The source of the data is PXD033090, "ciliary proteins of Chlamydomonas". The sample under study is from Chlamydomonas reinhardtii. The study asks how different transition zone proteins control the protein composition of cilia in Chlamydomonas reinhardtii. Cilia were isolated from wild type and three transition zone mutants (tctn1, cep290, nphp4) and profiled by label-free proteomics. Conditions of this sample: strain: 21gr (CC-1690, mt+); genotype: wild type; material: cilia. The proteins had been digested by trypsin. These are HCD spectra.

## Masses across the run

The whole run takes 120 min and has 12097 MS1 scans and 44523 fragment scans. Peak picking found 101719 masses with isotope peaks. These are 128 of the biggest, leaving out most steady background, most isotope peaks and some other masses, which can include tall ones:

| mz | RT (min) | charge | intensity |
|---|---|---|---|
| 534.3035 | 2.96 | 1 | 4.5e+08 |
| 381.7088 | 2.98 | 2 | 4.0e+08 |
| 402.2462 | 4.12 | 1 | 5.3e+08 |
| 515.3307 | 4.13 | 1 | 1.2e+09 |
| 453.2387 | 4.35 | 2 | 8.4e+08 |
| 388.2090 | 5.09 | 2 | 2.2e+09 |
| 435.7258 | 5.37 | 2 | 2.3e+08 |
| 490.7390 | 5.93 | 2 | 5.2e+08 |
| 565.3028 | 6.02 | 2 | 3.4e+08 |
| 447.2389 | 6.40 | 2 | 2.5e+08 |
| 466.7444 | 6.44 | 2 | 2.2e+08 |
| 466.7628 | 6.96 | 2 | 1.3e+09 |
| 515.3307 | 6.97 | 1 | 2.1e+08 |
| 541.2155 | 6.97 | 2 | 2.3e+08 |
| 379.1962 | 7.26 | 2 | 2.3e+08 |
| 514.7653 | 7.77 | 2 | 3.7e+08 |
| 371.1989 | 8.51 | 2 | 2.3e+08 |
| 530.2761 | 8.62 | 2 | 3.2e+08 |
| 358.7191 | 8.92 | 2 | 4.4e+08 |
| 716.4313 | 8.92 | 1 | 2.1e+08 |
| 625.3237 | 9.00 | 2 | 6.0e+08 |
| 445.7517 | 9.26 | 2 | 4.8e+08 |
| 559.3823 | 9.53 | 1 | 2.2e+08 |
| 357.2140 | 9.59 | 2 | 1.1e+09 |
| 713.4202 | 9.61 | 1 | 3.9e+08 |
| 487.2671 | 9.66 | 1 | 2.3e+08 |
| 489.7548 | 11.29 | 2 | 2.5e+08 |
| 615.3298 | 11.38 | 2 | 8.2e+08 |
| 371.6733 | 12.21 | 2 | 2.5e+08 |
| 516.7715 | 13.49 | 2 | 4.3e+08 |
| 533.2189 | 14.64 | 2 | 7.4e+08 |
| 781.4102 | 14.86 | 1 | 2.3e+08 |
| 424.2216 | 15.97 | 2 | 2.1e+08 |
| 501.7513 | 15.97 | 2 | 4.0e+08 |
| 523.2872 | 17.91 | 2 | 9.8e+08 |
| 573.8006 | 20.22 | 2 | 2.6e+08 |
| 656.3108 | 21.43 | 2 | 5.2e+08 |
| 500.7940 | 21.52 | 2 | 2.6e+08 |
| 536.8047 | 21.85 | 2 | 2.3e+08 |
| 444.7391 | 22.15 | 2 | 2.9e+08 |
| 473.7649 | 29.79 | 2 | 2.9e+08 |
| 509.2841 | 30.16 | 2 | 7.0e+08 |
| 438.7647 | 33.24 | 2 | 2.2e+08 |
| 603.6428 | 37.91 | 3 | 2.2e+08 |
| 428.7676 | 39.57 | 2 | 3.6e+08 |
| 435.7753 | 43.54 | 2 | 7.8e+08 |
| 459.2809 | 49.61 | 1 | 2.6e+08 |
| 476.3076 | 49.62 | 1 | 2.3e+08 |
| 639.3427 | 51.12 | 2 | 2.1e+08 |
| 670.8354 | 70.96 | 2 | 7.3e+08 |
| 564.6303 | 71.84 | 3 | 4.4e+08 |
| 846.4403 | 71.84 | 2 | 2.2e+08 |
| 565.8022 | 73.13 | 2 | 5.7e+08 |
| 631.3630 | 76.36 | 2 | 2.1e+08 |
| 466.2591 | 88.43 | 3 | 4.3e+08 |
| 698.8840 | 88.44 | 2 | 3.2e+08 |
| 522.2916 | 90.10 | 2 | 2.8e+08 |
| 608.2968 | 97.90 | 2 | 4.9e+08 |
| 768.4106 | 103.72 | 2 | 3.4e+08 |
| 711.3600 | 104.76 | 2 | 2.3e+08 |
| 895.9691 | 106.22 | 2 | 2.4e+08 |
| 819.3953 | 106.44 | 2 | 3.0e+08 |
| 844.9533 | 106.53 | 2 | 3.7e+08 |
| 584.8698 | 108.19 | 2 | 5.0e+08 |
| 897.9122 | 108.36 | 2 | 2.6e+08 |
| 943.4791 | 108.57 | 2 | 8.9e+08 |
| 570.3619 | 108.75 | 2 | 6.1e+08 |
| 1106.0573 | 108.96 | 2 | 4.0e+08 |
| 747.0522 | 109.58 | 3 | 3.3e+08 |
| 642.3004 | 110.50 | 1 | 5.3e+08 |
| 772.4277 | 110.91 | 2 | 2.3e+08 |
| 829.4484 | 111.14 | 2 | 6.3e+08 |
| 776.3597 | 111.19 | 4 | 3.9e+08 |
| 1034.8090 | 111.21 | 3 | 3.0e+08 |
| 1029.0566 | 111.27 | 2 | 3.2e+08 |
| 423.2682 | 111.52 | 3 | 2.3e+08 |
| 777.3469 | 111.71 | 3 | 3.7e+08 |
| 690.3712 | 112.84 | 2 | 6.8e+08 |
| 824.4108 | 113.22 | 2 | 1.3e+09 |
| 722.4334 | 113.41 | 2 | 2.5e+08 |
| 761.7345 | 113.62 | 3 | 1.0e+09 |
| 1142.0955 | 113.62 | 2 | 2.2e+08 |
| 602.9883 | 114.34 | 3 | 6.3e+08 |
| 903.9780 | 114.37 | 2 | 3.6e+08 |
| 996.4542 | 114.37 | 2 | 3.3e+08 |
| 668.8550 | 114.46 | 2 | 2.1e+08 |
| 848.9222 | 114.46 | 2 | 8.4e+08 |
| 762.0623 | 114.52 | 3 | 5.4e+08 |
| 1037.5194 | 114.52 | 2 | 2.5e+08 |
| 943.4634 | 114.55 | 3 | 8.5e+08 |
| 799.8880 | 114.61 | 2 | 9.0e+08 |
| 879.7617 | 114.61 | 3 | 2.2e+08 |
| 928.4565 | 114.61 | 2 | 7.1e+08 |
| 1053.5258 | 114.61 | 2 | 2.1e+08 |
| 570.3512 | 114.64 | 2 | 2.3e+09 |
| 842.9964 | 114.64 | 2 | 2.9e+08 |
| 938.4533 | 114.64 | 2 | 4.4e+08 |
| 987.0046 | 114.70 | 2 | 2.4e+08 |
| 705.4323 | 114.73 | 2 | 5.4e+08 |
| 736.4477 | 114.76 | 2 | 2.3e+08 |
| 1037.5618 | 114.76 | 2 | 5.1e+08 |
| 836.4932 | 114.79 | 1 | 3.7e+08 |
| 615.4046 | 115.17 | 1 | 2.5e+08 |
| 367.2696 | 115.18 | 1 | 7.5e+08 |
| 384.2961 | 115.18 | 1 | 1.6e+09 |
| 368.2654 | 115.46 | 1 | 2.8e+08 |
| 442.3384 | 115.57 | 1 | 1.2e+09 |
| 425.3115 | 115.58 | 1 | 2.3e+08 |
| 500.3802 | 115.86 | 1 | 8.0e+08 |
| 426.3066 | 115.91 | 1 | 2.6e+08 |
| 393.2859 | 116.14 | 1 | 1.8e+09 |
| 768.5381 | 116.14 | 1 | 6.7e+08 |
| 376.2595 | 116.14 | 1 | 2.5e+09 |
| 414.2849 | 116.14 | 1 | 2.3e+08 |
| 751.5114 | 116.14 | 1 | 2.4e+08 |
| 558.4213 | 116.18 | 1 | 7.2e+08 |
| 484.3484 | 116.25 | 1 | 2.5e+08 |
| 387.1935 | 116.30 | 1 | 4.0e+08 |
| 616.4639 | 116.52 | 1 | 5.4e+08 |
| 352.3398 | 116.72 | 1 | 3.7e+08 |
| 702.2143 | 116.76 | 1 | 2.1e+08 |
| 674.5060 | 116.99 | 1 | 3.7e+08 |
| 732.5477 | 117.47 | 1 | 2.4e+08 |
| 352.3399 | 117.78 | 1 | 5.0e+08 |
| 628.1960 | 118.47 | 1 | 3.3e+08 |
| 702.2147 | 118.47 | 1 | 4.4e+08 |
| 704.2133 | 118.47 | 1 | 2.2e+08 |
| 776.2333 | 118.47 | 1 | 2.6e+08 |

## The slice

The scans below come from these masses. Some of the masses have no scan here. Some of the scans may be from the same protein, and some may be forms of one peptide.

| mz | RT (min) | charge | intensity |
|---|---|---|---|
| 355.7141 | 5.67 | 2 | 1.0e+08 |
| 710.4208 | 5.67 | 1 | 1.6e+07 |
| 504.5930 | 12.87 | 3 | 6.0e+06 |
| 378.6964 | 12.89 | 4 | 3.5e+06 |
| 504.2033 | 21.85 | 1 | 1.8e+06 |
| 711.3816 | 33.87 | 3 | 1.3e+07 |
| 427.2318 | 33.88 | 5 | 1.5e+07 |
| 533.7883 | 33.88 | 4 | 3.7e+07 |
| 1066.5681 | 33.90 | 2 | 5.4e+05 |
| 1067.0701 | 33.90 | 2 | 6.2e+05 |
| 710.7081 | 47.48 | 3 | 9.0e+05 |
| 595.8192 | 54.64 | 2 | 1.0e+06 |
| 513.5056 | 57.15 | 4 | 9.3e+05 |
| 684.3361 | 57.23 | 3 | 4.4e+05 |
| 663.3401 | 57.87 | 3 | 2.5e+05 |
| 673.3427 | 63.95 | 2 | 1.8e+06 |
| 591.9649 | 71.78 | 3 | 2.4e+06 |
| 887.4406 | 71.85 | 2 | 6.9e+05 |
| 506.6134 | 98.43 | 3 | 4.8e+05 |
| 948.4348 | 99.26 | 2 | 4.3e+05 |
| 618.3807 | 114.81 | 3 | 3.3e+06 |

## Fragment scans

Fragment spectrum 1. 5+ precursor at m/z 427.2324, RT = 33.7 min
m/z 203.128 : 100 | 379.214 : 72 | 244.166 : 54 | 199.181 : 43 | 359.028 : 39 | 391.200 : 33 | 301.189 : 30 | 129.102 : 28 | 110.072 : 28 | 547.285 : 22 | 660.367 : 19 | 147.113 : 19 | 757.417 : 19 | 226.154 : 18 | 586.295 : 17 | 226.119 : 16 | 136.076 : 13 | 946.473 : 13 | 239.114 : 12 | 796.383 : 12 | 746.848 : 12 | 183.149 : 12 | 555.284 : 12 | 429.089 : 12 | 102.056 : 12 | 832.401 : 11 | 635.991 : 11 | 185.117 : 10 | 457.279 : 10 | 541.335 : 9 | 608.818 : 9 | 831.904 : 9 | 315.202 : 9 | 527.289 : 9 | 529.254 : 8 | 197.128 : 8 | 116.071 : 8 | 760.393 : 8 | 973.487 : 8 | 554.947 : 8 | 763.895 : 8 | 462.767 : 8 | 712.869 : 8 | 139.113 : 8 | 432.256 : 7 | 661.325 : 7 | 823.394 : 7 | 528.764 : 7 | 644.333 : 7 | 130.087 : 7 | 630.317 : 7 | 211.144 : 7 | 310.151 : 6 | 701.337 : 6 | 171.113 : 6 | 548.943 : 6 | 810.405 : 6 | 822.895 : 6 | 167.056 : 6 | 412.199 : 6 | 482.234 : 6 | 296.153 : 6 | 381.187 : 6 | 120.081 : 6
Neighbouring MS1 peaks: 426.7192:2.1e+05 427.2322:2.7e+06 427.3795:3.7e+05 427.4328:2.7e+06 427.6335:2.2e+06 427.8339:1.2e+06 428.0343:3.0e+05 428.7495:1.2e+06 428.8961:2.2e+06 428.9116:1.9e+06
Sequence: LIGSVHTHAYEERPGAVAPK - 99%
Fragment annotation:
* 244.166 = y2
* 199.181 = a2
* 129.102 = y1-H2O
* 110.072 = Imm-H
* 147.113 = y1
* 226.154 = y2-H2O
* 226.119 = internal PGA
* 136.076 = Imm-Y
* 555.284 = y15+++ isotope
* 102.056 = Imm-E
* 635.991 = y18+++
* 608.818 = y11++
* 315.202 = y3
* 527.289 = y10++
* 554.947 = y15+++
* 462.767 = y9++
* 712.869 = y13++
* 644.333 = y12++
* 130.087 = y1-NH3
* 310.151 = internal THA
* 381.187 = internal GSVH

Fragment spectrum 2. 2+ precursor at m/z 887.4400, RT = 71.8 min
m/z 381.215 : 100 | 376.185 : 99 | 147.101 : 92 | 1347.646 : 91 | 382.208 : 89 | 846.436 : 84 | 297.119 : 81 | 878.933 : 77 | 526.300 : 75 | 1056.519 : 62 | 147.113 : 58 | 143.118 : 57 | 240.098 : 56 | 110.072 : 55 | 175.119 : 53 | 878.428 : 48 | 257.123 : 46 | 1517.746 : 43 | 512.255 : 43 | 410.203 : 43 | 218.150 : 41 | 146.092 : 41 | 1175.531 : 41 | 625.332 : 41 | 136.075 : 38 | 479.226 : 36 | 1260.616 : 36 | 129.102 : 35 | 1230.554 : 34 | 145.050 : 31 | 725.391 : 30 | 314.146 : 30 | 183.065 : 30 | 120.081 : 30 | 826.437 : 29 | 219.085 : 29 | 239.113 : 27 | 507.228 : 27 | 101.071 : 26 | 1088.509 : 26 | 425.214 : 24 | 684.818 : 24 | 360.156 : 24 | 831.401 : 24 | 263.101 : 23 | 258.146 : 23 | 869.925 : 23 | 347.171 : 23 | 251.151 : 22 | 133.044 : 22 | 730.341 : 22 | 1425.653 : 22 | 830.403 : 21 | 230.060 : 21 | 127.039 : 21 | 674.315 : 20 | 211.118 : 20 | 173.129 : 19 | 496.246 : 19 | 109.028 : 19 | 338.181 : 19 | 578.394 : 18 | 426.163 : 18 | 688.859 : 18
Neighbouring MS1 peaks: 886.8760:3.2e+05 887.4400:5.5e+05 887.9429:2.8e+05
Sequence: QQGISGFTETAQHLEK - 99%
Fragment annotation:
* 1347.646 = y12
* 297.119 = b3-NH3
* 878.933 = parent-NH3++
* 526.300 = y4
* 1056.519 = y9
* 147.113 = y1
* 240.098 = b2-NH3
* 110.072 = Imm-H
* 878.428 = parent-H2O++
* 257.123 = b2
* 1517.746 = y14
* 410.203 = b4-NH3
* 1260.616 = y11
* 129.102 = y1-H2O
* 1230.554 = b12-H2O
* 725.391 = y6
* 314.146 = b3
* 120.081 = Imm-F
* 826.437 = y7
* 239.113 = b2-H2O
* 101.071 = a1
* 684.818 = b13-NH3++
* 258.146 = y2-H2O
* 251.151 = internal HL
* 496.246 = b5-H2O

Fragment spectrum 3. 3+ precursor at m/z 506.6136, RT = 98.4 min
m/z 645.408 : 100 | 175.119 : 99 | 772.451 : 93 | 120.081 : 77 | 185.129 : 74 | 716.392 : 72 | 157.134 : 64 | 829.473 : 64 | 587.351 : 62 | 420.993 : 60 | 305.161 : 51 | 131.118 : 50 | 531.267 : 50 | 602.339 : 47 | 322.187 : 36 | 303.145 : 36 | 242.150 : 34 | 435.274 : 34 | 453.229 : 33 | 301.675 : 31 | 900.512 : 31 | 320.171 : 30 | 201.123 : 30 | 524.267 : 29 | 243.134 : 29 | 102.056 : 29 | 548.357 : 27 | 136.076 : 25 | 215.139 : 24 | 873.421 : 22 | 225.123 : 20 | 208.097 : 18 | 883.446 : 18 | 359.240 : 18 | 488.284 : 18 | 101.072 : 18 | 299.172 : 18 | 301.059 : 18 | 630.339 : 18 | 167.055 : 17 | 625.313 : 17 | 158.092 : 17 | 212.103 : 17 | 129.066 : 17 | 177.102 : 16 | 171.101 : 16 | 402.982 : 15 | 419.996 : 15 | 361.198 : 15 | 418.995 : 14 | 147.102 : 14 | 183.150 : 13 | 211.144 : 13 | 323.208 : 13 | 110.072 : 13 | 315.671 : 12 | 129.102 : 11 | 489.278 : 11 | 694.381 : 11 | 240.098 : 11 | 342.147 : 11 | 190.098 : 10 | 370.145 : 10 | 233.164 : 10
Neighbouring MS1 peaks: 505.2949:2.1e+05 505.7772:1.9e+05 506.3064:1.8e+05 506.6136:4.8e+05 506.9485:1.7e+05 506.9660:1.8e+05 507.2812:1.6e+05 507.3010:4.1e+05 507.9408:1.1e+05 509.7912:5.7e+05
Sequence: YRPNVQDPLLFR - 99%
Fragment annotation:
* 645.408 = y5
* 175.119 = y1
* 120.081 = Imm-F
* 305.161 = y2-NH3
* 531.267 = b4
* 602.339 = a5
* 322.187 = y2
* 303.145 = b2-NH3
* 435.274 = y3
* 320.171 = b2
* 548.357 = y4
* 136.076 = Imm-Y
* 873.421 = b7
* 101.072 = Imm-Q
* 630.339 = b5
* 158.092 = y1-NH3
* 323.208 = y5++
* 315.671 = b5++

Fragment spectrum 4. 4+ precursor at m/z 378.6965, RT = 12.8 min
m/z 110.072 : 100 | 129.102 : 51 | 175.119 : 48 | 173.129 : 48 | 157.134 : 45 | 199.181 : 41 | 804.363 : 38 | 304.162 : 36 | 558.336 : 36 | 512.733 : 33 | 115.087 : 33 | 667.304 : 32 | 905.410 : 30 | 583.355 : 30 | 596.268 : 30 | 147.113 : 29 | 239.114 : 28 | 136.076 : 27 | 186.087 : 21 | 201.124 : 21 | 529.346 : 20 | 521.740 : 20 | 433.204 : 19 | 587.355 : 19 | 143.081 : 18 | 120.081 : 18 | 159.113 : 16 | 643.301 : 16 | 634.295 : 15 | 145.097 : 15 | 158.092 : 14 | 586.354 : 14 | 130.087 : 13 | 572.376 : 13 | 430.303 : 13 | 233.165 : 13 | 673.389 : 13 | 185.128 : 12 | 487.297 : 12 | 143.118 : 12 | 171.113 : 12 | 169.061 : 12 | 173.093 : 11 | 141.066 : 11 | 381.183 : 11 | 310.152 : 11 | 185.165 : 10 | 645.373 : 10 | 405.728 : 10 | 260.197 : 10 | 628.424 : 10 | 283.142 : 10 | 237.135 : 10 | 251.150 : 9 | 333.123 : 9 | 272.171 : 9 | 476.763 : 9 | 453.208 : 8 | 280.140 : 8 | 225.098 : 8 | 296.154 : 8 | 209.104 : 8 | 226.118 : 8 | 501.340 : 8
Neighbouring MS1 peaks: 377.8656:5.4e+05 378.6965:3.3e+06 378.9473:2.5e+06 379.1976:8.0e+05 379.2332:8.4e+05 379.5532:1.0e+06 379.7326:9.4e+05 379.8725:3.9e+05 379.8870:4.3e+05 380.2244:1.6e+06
Sequence: LIGSVHTHAYEER - 99%
Fragment annotation:
* 110.072 = Imm-H
* 175.119 = y1
* 199.181 = a2
* 804.363 = y6
* 304.162 = y2
* 512.733 = y8-H2O++
* 667.304 = y5
* 905.410 = y7
* 596.268 = y4
* 239.114 = internal HT
* 136.076 = Imm-Y
* 521.740 = y8++
* 433.204 = y3
* 643.301 = y11++
* 634.295 = y11-H2O++
* 158.092 = y1-NH3
* 143.118 = internal IG-CO
* 171.113 = internal IG
* 381.183 = y9+++
* 310.152 = internal THA
* 237.135 = internal VH
* 453.208 = y7++
* 209.104 = internal HA

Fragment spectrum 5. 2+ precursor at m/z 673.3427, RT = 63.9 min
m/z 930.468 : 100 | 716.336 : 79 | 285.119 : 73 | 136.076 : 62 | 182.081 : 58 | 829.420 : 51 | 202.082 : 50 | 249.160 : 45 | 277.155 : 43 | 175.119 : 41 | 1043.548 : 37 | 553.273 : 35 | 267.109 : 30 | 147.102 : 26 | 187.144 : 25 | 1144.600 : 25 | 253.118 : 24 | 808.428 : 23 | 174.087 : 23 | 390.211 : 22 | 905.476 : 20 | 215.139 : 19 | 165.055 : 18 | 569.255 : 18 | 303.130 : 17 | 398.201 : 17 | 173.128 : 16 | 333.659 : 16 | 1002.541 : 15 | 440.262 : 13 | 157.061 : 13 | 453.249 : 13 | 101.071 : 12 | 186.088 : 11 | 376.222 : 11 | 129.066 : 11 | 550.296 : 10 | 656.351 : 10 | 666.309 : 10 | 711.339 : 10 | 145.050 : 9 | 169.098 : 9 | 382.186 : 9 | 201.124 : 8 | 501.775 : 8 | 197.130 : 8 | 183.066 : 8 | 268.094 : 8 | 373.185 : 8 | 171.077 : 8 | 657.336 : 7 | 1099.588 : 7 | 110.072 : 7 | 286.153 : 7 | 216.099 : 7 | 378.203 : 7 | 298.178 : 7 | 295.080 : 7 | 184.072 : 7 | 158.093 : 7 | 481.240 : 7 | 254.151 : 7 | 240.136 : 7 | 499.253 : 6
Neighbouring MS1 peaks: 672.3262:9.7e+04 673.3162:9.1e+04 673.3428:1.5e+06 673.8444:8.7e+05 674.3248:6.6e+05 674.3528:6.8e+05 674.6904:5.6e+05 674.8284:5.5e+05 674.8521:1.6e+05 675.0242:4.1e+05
Sequence: NSTLTLYYSQR - 99%
Fragment annotation:
* 930.468 = y7
* 716.336 = y5
* 285.119 = b3-H2O
* 136.076 = Imm-Y
* 829.420 = y6
* 202.082 = b2
* 249.160 = internal LY-CO
* 277.155 = internal LY
* 175.119 = y1
* 1043.548 = y8
* 553.273 = y4
* 187.144 = internal TL-CO
* 1144.600 = y9
* 174.087 = a2
* 390.211 = y3
* 215.139 = internal TL
* 303.130 = b3
* 398.201 = b4-H2O
* 101.071 = Imm-Q
* 197.130 = internal TL-H2O
* 373.185 = y3-NH3
* 286.153 = y2-NH3
* 216.099 = internal SQ
* 378.203 = internal TLY
* 184.072 = b2-H2O
* 158.093 = y1-NH3
* 499.253 = b5-H2O

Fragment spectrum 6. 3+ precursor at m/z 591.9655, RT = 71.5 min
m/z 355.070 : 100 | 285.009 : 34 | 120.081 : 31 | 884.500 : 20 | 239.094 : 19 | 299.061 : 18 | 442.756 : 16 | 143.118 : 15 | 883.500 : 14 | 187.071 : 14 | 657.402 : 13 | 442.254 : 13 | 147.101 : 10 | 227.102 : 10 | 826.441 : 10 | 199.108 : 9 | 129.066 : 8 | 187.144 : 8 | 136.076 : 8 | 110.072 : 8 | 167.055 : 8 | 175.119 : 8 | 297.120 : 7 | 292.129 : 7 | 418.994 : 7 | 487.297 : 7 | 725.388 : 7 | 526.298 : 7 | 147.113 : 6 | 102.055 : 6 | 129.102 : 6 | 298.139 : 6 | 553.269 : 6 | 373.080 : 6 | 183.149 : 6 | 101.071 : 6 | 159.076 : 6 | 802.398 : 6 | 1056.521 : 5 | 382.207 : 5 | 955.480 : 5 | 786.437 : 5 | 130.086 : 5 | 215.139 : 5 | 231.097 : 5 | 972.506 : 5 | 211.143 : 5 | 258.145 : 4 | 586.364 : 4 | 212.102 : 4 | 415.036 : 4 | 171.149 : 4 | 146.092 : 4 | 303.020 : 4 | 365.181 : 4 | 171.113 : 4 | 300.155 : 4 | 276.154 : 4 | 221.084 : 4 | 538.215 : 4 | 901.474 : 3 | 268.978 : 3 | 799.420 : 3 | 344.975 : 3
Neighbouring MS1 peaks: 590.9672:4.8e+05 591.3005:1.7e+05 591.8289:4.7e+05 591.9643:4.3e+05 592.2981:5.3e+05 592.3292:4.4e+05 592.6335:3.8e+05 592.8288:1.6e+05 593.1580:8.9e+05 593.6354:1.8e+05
The same neutral mass as scan 2, in a different charge state and at about the same time. The peaks in common include that scan's y1, y4, y6, y7 and y9.
Sequence: QQGISGFTETAQHLEK - 90%
Fragment annotation:
* 120.081 = Imm-F
* 826.441 = y7
* 110.072 = Imm-H
* 297.120 = b3-NH3
* 725.388 = y6
* 526.298 = y4
* 147.113 = y1
* 102.055 = Imm-E
* 129.102 = y1-H2O
* 553.269 = b6-H2O
* 101.071 = a1
* 1056.521 = y9
* 955.480 = y8
* 130.086 = y1-NH3
* 258.145 = y2-H2O
* 276.154 = y2

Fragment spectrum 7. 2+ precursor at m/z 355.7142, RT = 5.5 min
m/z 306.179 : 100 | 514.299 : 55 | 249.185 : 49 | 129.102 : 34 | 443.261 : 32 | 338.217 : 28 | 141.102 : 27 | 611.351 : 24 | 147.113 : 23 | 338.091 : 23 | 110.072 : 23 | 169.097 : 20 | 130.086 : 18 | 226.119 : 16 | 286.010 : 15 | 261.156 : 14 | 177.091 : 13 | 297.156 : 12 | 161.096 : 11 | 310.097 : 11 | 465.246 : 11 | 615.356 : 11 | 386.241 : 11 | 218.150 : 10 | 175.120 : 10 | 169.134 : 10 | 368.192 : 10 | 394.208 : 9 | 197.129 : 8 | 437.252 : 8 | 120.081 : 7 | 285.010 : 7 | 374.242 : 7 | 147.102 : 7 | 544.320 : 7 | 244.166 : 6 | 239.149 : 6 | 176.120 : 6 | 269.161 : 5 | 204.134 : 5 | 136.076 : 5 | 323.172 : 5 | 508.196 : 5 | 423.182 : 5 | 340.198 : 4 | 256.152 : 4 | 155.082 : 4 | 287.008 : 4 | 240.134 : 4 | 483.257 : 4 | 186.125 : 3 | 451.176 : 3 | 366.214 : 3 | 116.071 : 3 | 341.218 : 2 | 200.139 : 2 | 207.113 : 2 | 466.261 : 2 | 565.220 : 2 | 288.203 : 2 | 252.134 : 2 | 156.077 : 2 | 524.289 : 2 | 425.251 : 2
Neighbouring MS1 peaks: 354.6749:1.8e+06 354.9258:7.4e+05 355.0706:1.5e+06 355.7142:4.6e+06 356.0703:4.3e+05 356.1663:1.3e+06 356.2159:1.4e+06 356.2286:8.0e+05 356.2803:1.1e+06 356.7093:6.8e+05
Sequence: VPAGPAAK - 99%
Fragment annotation:
* 306.179 = y7++
* 514.299 = y6
* 129.102 = y1-H2O
* 443.261 = y5
* 611.351 = y7
* 147.113 = y1
* 130.086 = y1-NH3
* 226.119 = internal PAG
* 297.156 = internal AGPA
* 465.246 = internal PAGPAA
* 386.241 = y4
* 218.150 = y2
* 169.134 = a2
* 394.208 = internal PAGPA
* 197.129 = b2
* 323.172 = internal PAGP
* 240.134 = internal PAA
* 200.139 = y2-H2O

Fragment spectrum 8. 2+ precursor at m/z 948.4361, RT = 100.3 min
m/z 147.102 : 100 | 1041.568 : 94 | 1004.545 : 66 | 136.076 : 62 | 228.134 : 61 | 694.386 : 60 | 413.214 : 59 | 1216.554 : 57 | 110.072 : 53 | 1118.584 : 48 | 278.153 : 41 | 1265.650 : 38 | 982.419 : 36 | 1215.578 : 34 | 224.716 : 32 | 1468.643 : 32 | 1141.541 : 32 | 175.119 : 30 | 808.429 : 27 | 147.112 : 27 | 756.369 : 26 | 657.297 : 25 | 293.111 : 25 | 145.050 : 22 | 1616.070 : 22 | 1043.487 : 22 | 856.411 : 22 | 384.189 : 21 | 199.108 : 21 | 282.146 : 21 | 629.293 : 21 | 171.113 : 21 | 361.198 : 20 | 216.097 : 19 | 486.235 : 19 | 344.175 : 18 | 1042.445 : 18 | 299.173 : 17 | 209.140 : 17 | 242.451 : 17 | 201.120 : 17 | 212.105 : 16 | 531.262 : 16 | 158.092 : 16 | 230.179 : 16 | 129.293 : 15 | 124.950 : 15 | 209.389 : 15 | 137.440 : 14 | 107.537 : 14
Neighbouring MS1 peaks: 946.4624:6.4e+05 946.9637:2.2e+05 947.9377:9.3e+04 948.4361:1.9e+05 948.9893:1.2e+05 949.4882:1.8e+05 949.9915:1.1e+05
Sequence: LNAEGGGSGAVFSEEEWR selected as M+1 - 80%
Fragment annotation:
* 228.134 = b2
* 982.419 = y7
* 175.119 = y1
* 1043.487 = b12-NH3
* 282.146 = b3-NH3
* 361.198 = y2
* 344.175 = y2-NH3
* 299.173 = b3
* 158.092 = y1-NH3

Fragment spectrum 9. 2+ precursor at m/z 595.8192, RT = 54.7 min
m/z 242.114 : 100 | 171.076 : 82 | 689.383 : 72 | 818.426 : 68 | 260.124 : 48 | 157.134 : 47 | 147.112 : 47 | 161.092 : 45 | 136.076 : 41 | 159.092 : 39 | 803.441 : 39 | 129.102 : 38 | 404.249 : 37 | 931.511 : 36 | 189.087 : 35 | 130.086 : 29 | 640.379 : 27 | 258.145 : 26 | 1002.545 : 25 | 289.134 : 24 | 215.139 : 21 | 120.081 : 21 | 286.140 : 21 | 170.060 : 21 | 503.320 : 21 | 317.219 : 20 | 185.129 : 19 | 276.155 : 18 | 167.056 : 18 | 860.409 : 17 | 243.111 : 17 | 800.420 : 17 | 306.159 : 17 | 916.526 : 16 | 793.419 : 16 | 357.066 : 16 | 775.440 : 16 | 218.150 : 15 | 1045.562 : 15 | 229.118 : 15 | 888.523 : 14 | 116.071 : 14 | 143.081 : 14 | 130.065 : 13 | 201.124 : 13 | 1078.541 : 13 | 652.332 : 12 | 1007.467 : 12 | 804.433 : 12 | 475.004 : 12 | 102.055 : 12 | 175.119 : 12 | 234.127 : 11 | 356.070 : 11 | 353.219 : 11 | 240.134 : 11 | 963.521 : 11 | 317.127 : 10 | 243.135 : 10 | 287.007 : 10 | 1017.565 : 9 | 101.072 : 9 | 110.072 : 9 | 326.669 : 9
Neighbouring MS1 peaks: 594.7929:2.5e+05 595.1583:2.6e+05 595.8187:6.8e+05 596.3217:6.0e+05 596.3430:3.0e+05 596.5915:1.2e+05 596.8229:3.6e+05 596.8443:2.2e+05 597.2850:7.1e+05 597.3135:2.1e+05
Sequence: TSALEGEVSGLK - 99%
Fragment annotation:
* 242.114 = b3-H2O
* 171.076 = b2-H2O
* 689.383 = y7
* 818.426 = y8
* 260.124 = b3
* 157.134 = internal AL-CO
* 147.112 = y1
* 161.092 = a2
* 129.102 = y1-H2O
* 404.249 = y4
* 931.511 = y9
* 189.087 = b2
* 130.086 = y1-NH3
* 258.145 = internal SGL
* 1002.545 = y10
* 215.139 = internal LE-CO
* 286.140 = internal GEV
* 503.320 = y5
* 317.219 = y3
* 185.129 = internal AL
* 800.420 = y8-H2O
* 229.118 = internal EV
* 201.124 = internal EV-CO
* 102.055 = Imm-E
* 240.134 = internal SGL-H2O
* 243.135 = internal LE

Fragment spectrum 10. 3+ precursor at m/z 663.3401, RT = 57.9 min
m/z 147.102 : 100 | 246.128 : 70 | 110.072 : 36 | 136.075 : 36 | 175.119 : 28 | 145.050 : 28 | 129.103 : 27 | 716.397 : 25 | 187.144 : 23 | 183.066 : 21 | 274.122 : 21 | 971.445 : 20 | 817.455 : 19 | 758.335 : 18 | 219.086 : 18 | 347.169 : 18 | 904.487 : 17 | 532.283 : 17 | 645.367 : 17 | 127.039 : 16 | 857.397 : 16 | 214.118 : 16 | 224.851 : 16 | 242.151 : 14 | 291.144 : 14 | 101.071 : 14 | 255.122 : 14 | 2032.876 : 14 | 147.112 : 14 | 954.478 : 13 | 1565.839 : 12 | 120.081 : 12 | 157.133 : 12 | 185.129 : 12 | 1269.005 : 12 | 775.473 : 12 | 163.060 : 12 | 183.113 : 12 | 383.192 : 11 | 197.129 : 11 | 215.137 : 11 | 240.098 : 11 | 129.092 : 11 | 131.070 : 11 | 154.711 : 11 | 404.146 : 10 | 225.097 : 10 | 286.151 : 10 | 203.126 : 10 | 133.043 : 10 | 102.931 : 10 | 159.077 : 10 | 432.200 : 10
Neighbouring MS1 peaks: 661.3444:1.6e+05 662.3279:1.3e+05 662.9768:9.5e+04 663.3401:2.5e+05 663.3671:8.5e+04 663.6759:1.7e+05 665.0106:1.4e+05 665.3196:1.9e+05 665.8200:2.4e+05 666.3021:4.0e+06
Sequence: KQQDEEVNLSTAIQTQR - 99%
Fragment annotation:
* 175.119 = y1
* 716.397 = y6
* 971.445 = b8
* 817.455 = y7
* 758.335 = b6
* 904.487 = y8
* 532.283 = y4
* 645.367 = y5
* 857.397 = b7
* 101.071 = Imm-Q
* 120.081 = b2-H2O++
* 286.151 = y2-NH3

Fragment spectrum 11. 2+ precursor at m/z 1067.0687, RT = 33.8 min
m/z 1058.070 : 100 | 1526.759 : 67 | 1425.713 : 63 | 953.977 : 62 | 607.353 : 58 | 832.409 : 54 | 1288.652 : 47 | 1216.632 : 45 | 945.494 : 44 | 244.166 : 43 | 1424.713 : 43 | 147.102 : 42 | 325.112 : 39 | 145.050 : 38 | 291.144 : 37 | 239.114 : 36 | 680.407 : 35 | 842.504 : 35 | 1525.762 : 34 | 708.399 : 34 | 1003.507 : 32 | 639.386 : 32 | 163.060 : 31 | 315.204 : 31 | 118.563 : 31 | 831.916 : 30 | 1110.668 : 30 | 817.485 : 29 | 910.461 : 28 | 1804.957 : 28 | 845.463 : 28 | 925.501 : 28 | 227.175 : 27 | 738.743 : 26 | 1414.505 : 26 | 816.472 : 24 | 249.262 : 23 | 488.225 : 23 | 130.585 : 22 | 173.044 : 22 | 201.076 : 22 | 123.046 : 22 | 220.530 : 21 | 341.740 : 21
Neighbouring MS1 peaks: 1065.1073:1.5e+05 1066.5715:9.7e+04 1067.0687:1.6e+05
Sequence: LIGSVHTHAYEERPGAVAPK selected as M+1 - 90%
Fragment annotation:
* 1058.070 = parent-NH3++
* 1526.759 = y14 isotope
* 1425.713 = y13 isotope
* 607.353 = b6
* 1216.632 = y11
* 244.166 = y2
* 1424.713 = y13
* 680.407 = a7
* 1525.762 = y14
* 708.399 = b7
* 639.386 = y7
* 315.204 = y3
* 831.916 = y15++
* 845.463 = b8
* 227.175 = b2

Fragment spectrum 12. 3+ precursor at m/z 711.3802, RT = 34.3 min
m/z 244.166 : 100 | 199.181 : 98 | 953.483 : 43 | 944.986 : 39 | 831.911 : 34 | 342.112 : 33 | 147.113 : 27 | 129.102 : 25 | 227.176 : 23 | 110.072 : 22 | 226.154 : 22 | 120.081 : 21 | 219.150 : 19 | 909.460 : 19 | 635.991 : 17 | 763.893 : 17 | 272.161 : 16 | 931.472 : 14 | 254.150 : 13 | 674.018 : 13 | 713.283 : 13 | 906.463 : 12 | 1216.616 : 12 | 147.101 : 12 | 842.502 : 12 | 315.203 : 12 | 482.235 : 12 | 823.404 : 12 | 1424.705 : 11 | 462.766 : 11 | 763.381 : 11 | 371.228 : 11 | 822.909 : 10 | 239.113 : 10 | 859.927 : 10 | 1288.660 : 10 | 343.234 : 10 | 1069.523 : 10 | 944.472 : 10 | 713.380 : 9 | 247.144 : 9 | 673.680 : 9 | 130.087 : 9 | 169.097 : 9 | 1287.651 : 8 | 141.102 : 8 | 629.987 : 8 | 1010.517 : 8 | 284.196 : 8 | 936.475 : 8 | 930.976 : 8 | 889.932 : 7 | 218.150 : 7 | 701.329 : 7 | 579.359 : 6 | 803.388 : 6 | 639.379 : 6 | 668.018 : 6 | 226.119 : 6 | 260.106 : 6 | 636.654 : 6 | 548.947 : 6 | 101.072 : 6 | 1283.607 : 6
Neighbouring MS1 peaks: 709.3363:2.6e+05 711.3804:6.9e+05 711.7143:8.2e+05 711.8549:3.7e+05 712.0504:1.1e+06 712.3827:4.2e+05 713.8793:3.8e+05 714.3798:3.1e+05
The same neutral mass as scan 1, at another charge. Shared peaks include that scan's y1, y2, y3, y9++ and y18+++.
Sequence: LIGSVHTHAYEERPGAVAPK - 99%
Fragment annotation:
* 244.166 = y2
* 199.181 = a2
* 953.483 = y18++
* 944.986 = b18++
* 831.911 = y15++
* 147.113 = y1
* 129.102 = y1-H2O
* 227.176 = b2
* 110.072 = Imm-H
* 226.154 = y2-H2O
* 909.460 = b17++
* 635.991 = y18+++
* 674.018 = y19+++ isotope
* 1216.616 = y11
* 315.203 = y3
* 823.404 = y15-NH3++
* 1424.705 = y13
* 462.766 = y9++
* 763.381 = y14++
* 371.228 = b4
* 822.909 = y15-H2O++
* 239.113 = internal HT
* 859.927 = b16++
* 1288.660 = y12 isotope
* 343.234 = a4
* 944.472 = y18-H2O++
* 673.680 = y19+++
* 130.087 = y1-NH3
* 169.097 = internal AP
* 1287.651 = y12
* 141.102 = internal AP-CO
* 284.196 = b3
* 936.475 = b18-NH3++
* 639.379 = y7
* 226.119 = internal PGA

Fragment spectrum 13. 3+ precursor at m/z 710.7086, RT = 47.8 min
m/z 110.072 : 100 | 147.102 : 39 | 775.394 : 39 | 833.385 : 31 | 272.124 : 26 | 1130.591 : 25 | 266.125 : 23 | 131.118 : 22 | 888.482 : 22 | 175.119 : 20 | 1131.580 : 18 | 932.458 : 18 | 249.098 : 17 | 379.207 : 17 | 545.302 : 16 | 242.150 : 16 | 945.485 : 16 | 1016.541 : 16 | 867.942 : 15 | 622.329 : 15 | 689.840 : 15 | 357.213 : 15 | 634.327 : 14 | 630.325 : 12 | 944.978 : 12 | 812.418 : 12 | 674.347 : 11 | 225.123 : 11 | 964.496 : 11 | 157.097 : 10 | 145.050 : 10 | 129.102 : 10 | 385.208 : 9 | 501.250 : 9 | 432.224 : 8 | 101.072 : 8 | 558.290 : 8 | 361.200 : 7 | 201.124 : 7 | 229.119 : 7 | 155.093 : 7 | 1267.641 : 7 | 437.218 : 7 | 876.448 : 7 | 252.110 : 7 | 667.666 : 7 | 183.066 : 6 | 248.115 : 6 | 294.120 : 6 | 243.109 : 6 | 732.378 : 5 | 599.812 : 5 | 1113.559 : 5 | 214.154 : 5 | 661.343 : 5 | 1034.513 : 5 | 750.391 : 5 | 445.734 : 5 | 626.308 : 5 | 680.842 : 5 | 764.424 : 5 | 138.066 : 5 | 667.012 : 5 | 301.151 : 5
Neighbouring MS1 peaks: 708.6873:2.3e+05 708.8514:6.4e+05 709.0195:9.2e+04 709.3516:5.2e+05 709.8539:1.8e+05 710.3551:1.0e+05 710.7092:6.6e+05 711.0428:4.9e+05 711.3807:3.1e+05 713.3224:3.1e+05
Sequence: LQHQATALHNQITEIQER - 99%
Fragment annotation:
* 110.072 = Imm-H
* 775.394 = y6
* 1130.591 = y9
* 266.125 = internal QH
* 888.482 = y7
* 175.119 = y1
* 379.207 = b3
* 545.302 = y4
* 242.150 = b2
* 945.485 = y16++ isotope
* 1016.541 = y8
* 867.942 = y15-NH3++
* 357.213 = internal ATAL
* 634.327 = y10++
* 630.325 = y16+++
* 944.978 = y16++
* 812.418 = y14++
* 674.347 = y5
* 225.123 = b2-NH3
* 432.224 = y3
* 101.072 = Imm-Q
* 361.200 = b3-H2O
* 1267.641 = y10
* 876.448 = y15++
* 252.110 = internal HN
* 243.109 = internal NQ
* 732.378 = b7-H2O
* 1113.559 = y9-NH3
* 214.154 = a2
* 661.343 = b6-H2O
* 750.391 = b7
* 301.151 = internal QAT

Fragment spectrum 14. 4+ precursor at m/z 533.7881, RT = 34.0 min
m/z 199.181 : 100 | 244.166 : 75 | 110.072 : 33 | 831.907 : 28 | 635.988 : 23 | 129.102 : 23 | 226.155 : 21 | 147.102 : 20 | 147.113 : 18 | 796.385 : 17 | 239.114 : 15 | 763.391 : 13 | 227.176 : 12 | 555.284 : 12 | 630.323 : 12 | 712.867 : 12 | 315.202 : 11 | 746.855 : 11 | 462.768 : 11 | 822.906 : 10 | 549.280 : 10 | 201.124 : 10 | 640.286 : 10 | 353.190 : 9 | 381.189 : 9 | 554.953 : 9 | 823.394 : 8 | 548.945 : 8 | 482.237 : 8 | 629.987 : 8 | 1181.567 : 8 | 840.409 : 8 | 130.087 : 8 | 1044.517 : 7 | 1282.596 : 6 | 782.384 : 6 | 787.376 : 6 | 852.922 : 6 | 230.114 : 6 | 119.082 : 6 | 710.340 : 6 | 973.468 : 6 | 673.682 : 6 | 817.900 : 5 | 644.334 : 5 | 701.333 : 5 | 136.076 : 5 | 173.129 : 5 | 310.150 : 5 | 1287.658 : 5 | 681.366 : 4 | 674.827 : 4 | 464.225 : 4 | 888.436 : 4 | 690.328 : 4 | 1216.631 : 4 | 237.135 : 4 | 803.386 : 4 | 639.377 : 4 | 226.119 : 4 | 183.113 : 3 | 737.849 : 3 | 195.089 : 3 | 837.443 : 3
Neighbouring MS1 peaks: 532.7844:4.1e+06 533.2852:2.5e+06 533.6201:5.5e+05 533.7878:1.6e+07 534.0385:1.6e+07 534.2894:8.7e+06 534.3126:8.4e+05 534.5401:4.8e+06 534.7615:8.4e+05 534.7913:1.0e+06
The same neutral mass as scan 1, in a different charge state and at about the same time. Recurring here: that scan's y1, y2, y3, y9++, y12++, y13++, y15+++ and y18+++.
Sequence: LIGSVHTHAYEERPGAVAPK - 99%
Fragment annotation:
* 199.181 = a2
* 244.166 = y2
* 110.072 = Imm-H
* 831.907 = y15++
* 635.988 = y18+++
* 129.102 = y1-H2O
* 226.155 = y2-H2O
* 147.113 = y1
* 239.114 = internal HT
* 763.391 = y14++
* 227.176 = b2
* 555.284 = y15+++ isotope
* 630.323 = b18+++
* 712.867 = y13++
* 315.202 = y3
* 462.768 = y9++
* 822.906 = y15-H2O++
* 381.189 = internal GSVH
* 554.953 = y15+++
* 823.394 = y15-NH3++
* 130.087 = y1-NH3
* 787.376 = b14-NH3++
* 673.682 = y19+++
* 644.334 = y12++
* 136.076 = Imm-Y
* 310.150 = internal THA
* 1287.658 = y12
* 1216.631 = y11
* 237.135 = internal VH
* 639.377 = y7
* 226.119 = internal PGA

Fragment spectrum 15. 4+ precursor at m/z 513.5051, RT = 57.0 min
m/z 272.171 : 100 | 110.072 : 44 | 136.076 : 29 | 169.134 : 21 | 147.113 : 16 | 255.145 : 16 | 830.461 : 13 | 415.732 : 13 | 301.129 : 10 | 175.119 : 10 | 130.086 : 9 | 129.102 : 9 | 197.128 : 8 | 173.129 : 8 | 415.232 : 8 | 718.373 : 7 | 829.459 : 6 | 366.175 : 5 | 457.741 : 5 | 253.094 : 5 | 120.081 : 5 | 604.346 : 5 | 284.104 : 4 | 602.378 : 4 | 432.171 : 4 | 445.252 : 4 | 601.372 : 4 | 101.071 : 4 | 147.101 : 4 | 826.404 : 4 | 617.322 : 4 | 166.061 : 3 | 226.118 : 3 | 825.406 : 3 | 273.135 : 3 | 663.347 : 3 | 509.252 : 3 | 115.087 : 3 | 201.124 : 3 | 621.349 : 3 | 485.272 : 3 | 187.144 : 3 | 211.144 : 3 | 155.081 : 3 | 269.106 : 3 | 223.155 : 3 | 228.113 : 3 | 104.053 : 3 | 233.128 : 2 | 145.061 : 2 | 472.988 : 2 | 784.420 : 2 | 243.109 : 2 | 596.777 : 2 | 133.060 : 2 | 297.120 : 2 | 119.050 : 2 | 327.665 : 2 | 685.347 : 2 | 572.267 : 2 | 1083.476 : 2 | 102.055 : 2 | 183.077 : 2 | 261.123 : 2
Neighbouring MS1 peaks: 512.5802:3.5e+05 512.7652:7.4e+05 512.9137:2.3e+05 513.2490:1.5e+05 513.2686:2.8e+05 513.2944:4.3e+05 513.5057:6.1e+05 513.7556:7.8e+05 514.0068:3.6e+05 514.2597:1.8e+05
Sequence: YHMLHC[Carbamidomethyl]QLHITDQNIK - 99%
Fragment annotation:
* 110.072 = Imm-H
* 136.076 = Imm-Y
* 147.113 = y1
* 301.129 = b2
* 130.086 = y1-NH3
* 129.102 = y1-H2O
* 718.373 = y6
* 432.171 = b3
* 101.071 = Imm-Q
* 617.322 = y5
* 273.135 = b4++
* 509.252 = parent-NH3++++
* 485.272 = y4-NH3
* 228.113 = b5+++
* 104.053 = Imm-M
* 685.347 = y11++
* 1083.476 = b8

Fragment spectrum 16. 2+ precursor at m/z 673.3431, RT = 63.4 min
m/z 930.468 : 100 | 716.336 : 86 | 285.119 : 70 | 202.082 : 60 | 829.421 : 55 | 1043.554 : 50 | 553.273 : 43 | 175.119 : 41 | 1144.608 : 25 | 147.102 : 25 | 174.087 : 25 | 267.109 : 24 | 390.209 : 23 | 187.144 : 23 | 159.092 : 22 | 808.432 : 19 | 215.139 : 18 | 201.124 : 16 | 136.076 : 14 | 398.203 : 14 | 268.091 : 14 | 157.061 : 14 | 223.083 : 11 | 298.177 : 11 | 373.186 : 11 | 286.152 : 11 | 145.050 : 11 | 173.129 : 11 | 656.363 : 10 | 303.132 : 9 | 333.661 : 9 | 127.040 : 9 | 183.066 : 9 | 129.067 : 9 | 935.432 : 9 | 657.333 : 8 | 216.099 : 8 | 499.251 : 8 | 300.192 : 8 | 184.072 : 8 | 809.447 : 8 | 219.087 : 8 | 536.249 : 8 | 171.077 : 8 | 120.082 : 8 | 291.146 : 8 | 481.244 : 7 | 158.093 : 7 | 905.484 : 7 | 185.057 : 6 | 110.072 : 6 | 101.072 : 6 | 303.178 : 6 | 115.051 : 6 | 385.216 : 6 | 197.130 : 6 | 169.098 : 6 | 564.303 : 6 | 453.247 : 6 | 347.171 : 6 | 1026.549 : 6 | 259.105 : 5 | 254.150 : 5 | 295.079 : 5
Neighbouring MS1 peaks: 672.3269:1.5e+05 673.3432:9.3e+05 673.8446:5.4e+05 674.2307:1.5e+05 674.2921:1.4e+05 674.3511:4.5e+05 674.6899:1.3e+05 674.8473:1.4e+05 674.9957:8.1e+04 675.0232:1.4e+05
The same precursor as scan 5. Recurring here: that scan's y1, y3, y4, y5, y6, y7, y8 and y9.
Sequence: NSTLTLYYSQR - 99%
Fragment annotation:
* 930.468 = y7
* 716.336 = y5
* 285.119 = b3-H2O
* 202.082 = b2
* 829.421 = y6
* 1043.554 = y8
* 553.273 = y4
* 175.119 = y1
* 1144.608 = y9
* 174.087 = a2
* 390.209 = y3
* 187.144 = internal TL-CO
* 215.139 = internal TL
* 136.076 = Imm-Y
* 398.203 = b4-H2O
* 373.186 = y3-NH3
* 286.152 = y2-NH3
* 303.132 = b3
* 216.099 = internal SQ
* 499.251 = b5-H2O
* 184.072 = b2-H2O
* 536.249 = y4-NH3
* 158.093 = y1-NH3
* 185.057 = b2-NH3
* 101.072 = Imm-Q
* 303.178 = y2
* 197.130 = internal TL-H2O

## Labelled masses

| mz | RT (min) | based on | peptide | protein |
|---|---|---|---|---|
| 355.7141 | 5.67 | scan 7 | VPAGPAAK | Uncharacterized protein (A8IZF3) |
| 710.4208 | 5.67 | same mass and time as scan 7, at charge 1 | VPAGPAAK | Uncharacterized protein (A8IZF3) |
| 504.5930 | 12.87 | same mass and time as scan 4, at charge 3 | LIGSVHTHAYEER | Uncharacterized protein (A8IZF3) |
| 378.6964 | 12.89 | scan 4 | LIGSVHTHAYEER | Uncharacterized protein (A8IZF3) |
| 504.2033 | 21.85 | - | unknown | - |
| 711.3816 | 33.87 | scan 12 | LIGSVHTHAYEERPGAVAPK | Uncharacterized protein (A8IZF3) |
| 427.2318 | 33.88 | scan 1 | LIGSVHTHAYEERPGAVAPK | Uncharacterized protein (A8IZF3) |
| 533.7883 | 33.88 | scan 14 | LIGSVHTHAYEERPGAVAPK | Uncharacterized protein (A8IZF3) |
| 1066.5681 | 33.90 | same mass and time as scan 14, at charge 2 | LIGSVHTHAYEERPGAVAPK | Uncharacterized protein (A8IZF3) |
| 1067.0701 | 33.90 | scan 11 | LIGSVHTHAYEERPGAVAPK selected as M+1 | Uncharacterized protein (A8IZF3) |
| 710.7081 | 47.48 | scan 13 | LQHQATALHNQITEIQER | IFT81 |
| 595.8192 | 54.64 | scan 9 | TSALEGEVSGLK | IFT81 |
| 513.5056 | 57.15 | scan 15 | YHMLHC[Carbamidomethyl]QLHITDQNIK | IFT81 |
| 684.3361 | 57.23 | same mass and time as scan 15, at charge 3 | YHMLHC[Carbamidomethyl]QLHITDQNIK | IFT81 |
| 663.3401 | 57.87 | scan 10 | KQQDEEVNLSTAIQTQR | IFT81 |
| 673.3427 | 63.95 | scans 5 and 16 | NSTLTLYYSQR | Uncharacterized protein (A8IZF3) |
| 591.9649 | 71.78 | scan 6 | QQGISGFTETAQHLEK | IFT81 |
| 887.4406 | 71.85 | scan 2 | QQGISGFTETAQHLEK | IFT81 |
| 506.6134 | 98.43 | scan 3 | YRPNVQDPLLFR | IFT81 |
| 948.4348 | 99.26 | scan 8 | LNAEGGGSGAVFSEEEWR selected as M+1 (uncertain) | IFT81, if the peptide is right |
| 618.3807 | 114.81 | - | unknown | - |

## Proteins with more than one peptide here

- Scans 1, 4, 5, 7, 11, 12, 14 and 16: 4 peptides of Uncharacterized protein (CHLRE_08g375050v5, A8IZF3). These scans cover residues 9-19 and 30-57 of its 287 residues.
- Scans 2, 3, 6, 9, 10, 13 and 15: 6 peptides of Intraflagellar transport protein 81 (IFT81, Q68RJ5). These scans cover residues 74-85, 212-228, 310-327, 453-468, 544-555 and 565-580 of its 683 residues. Scan 8 may belong here too.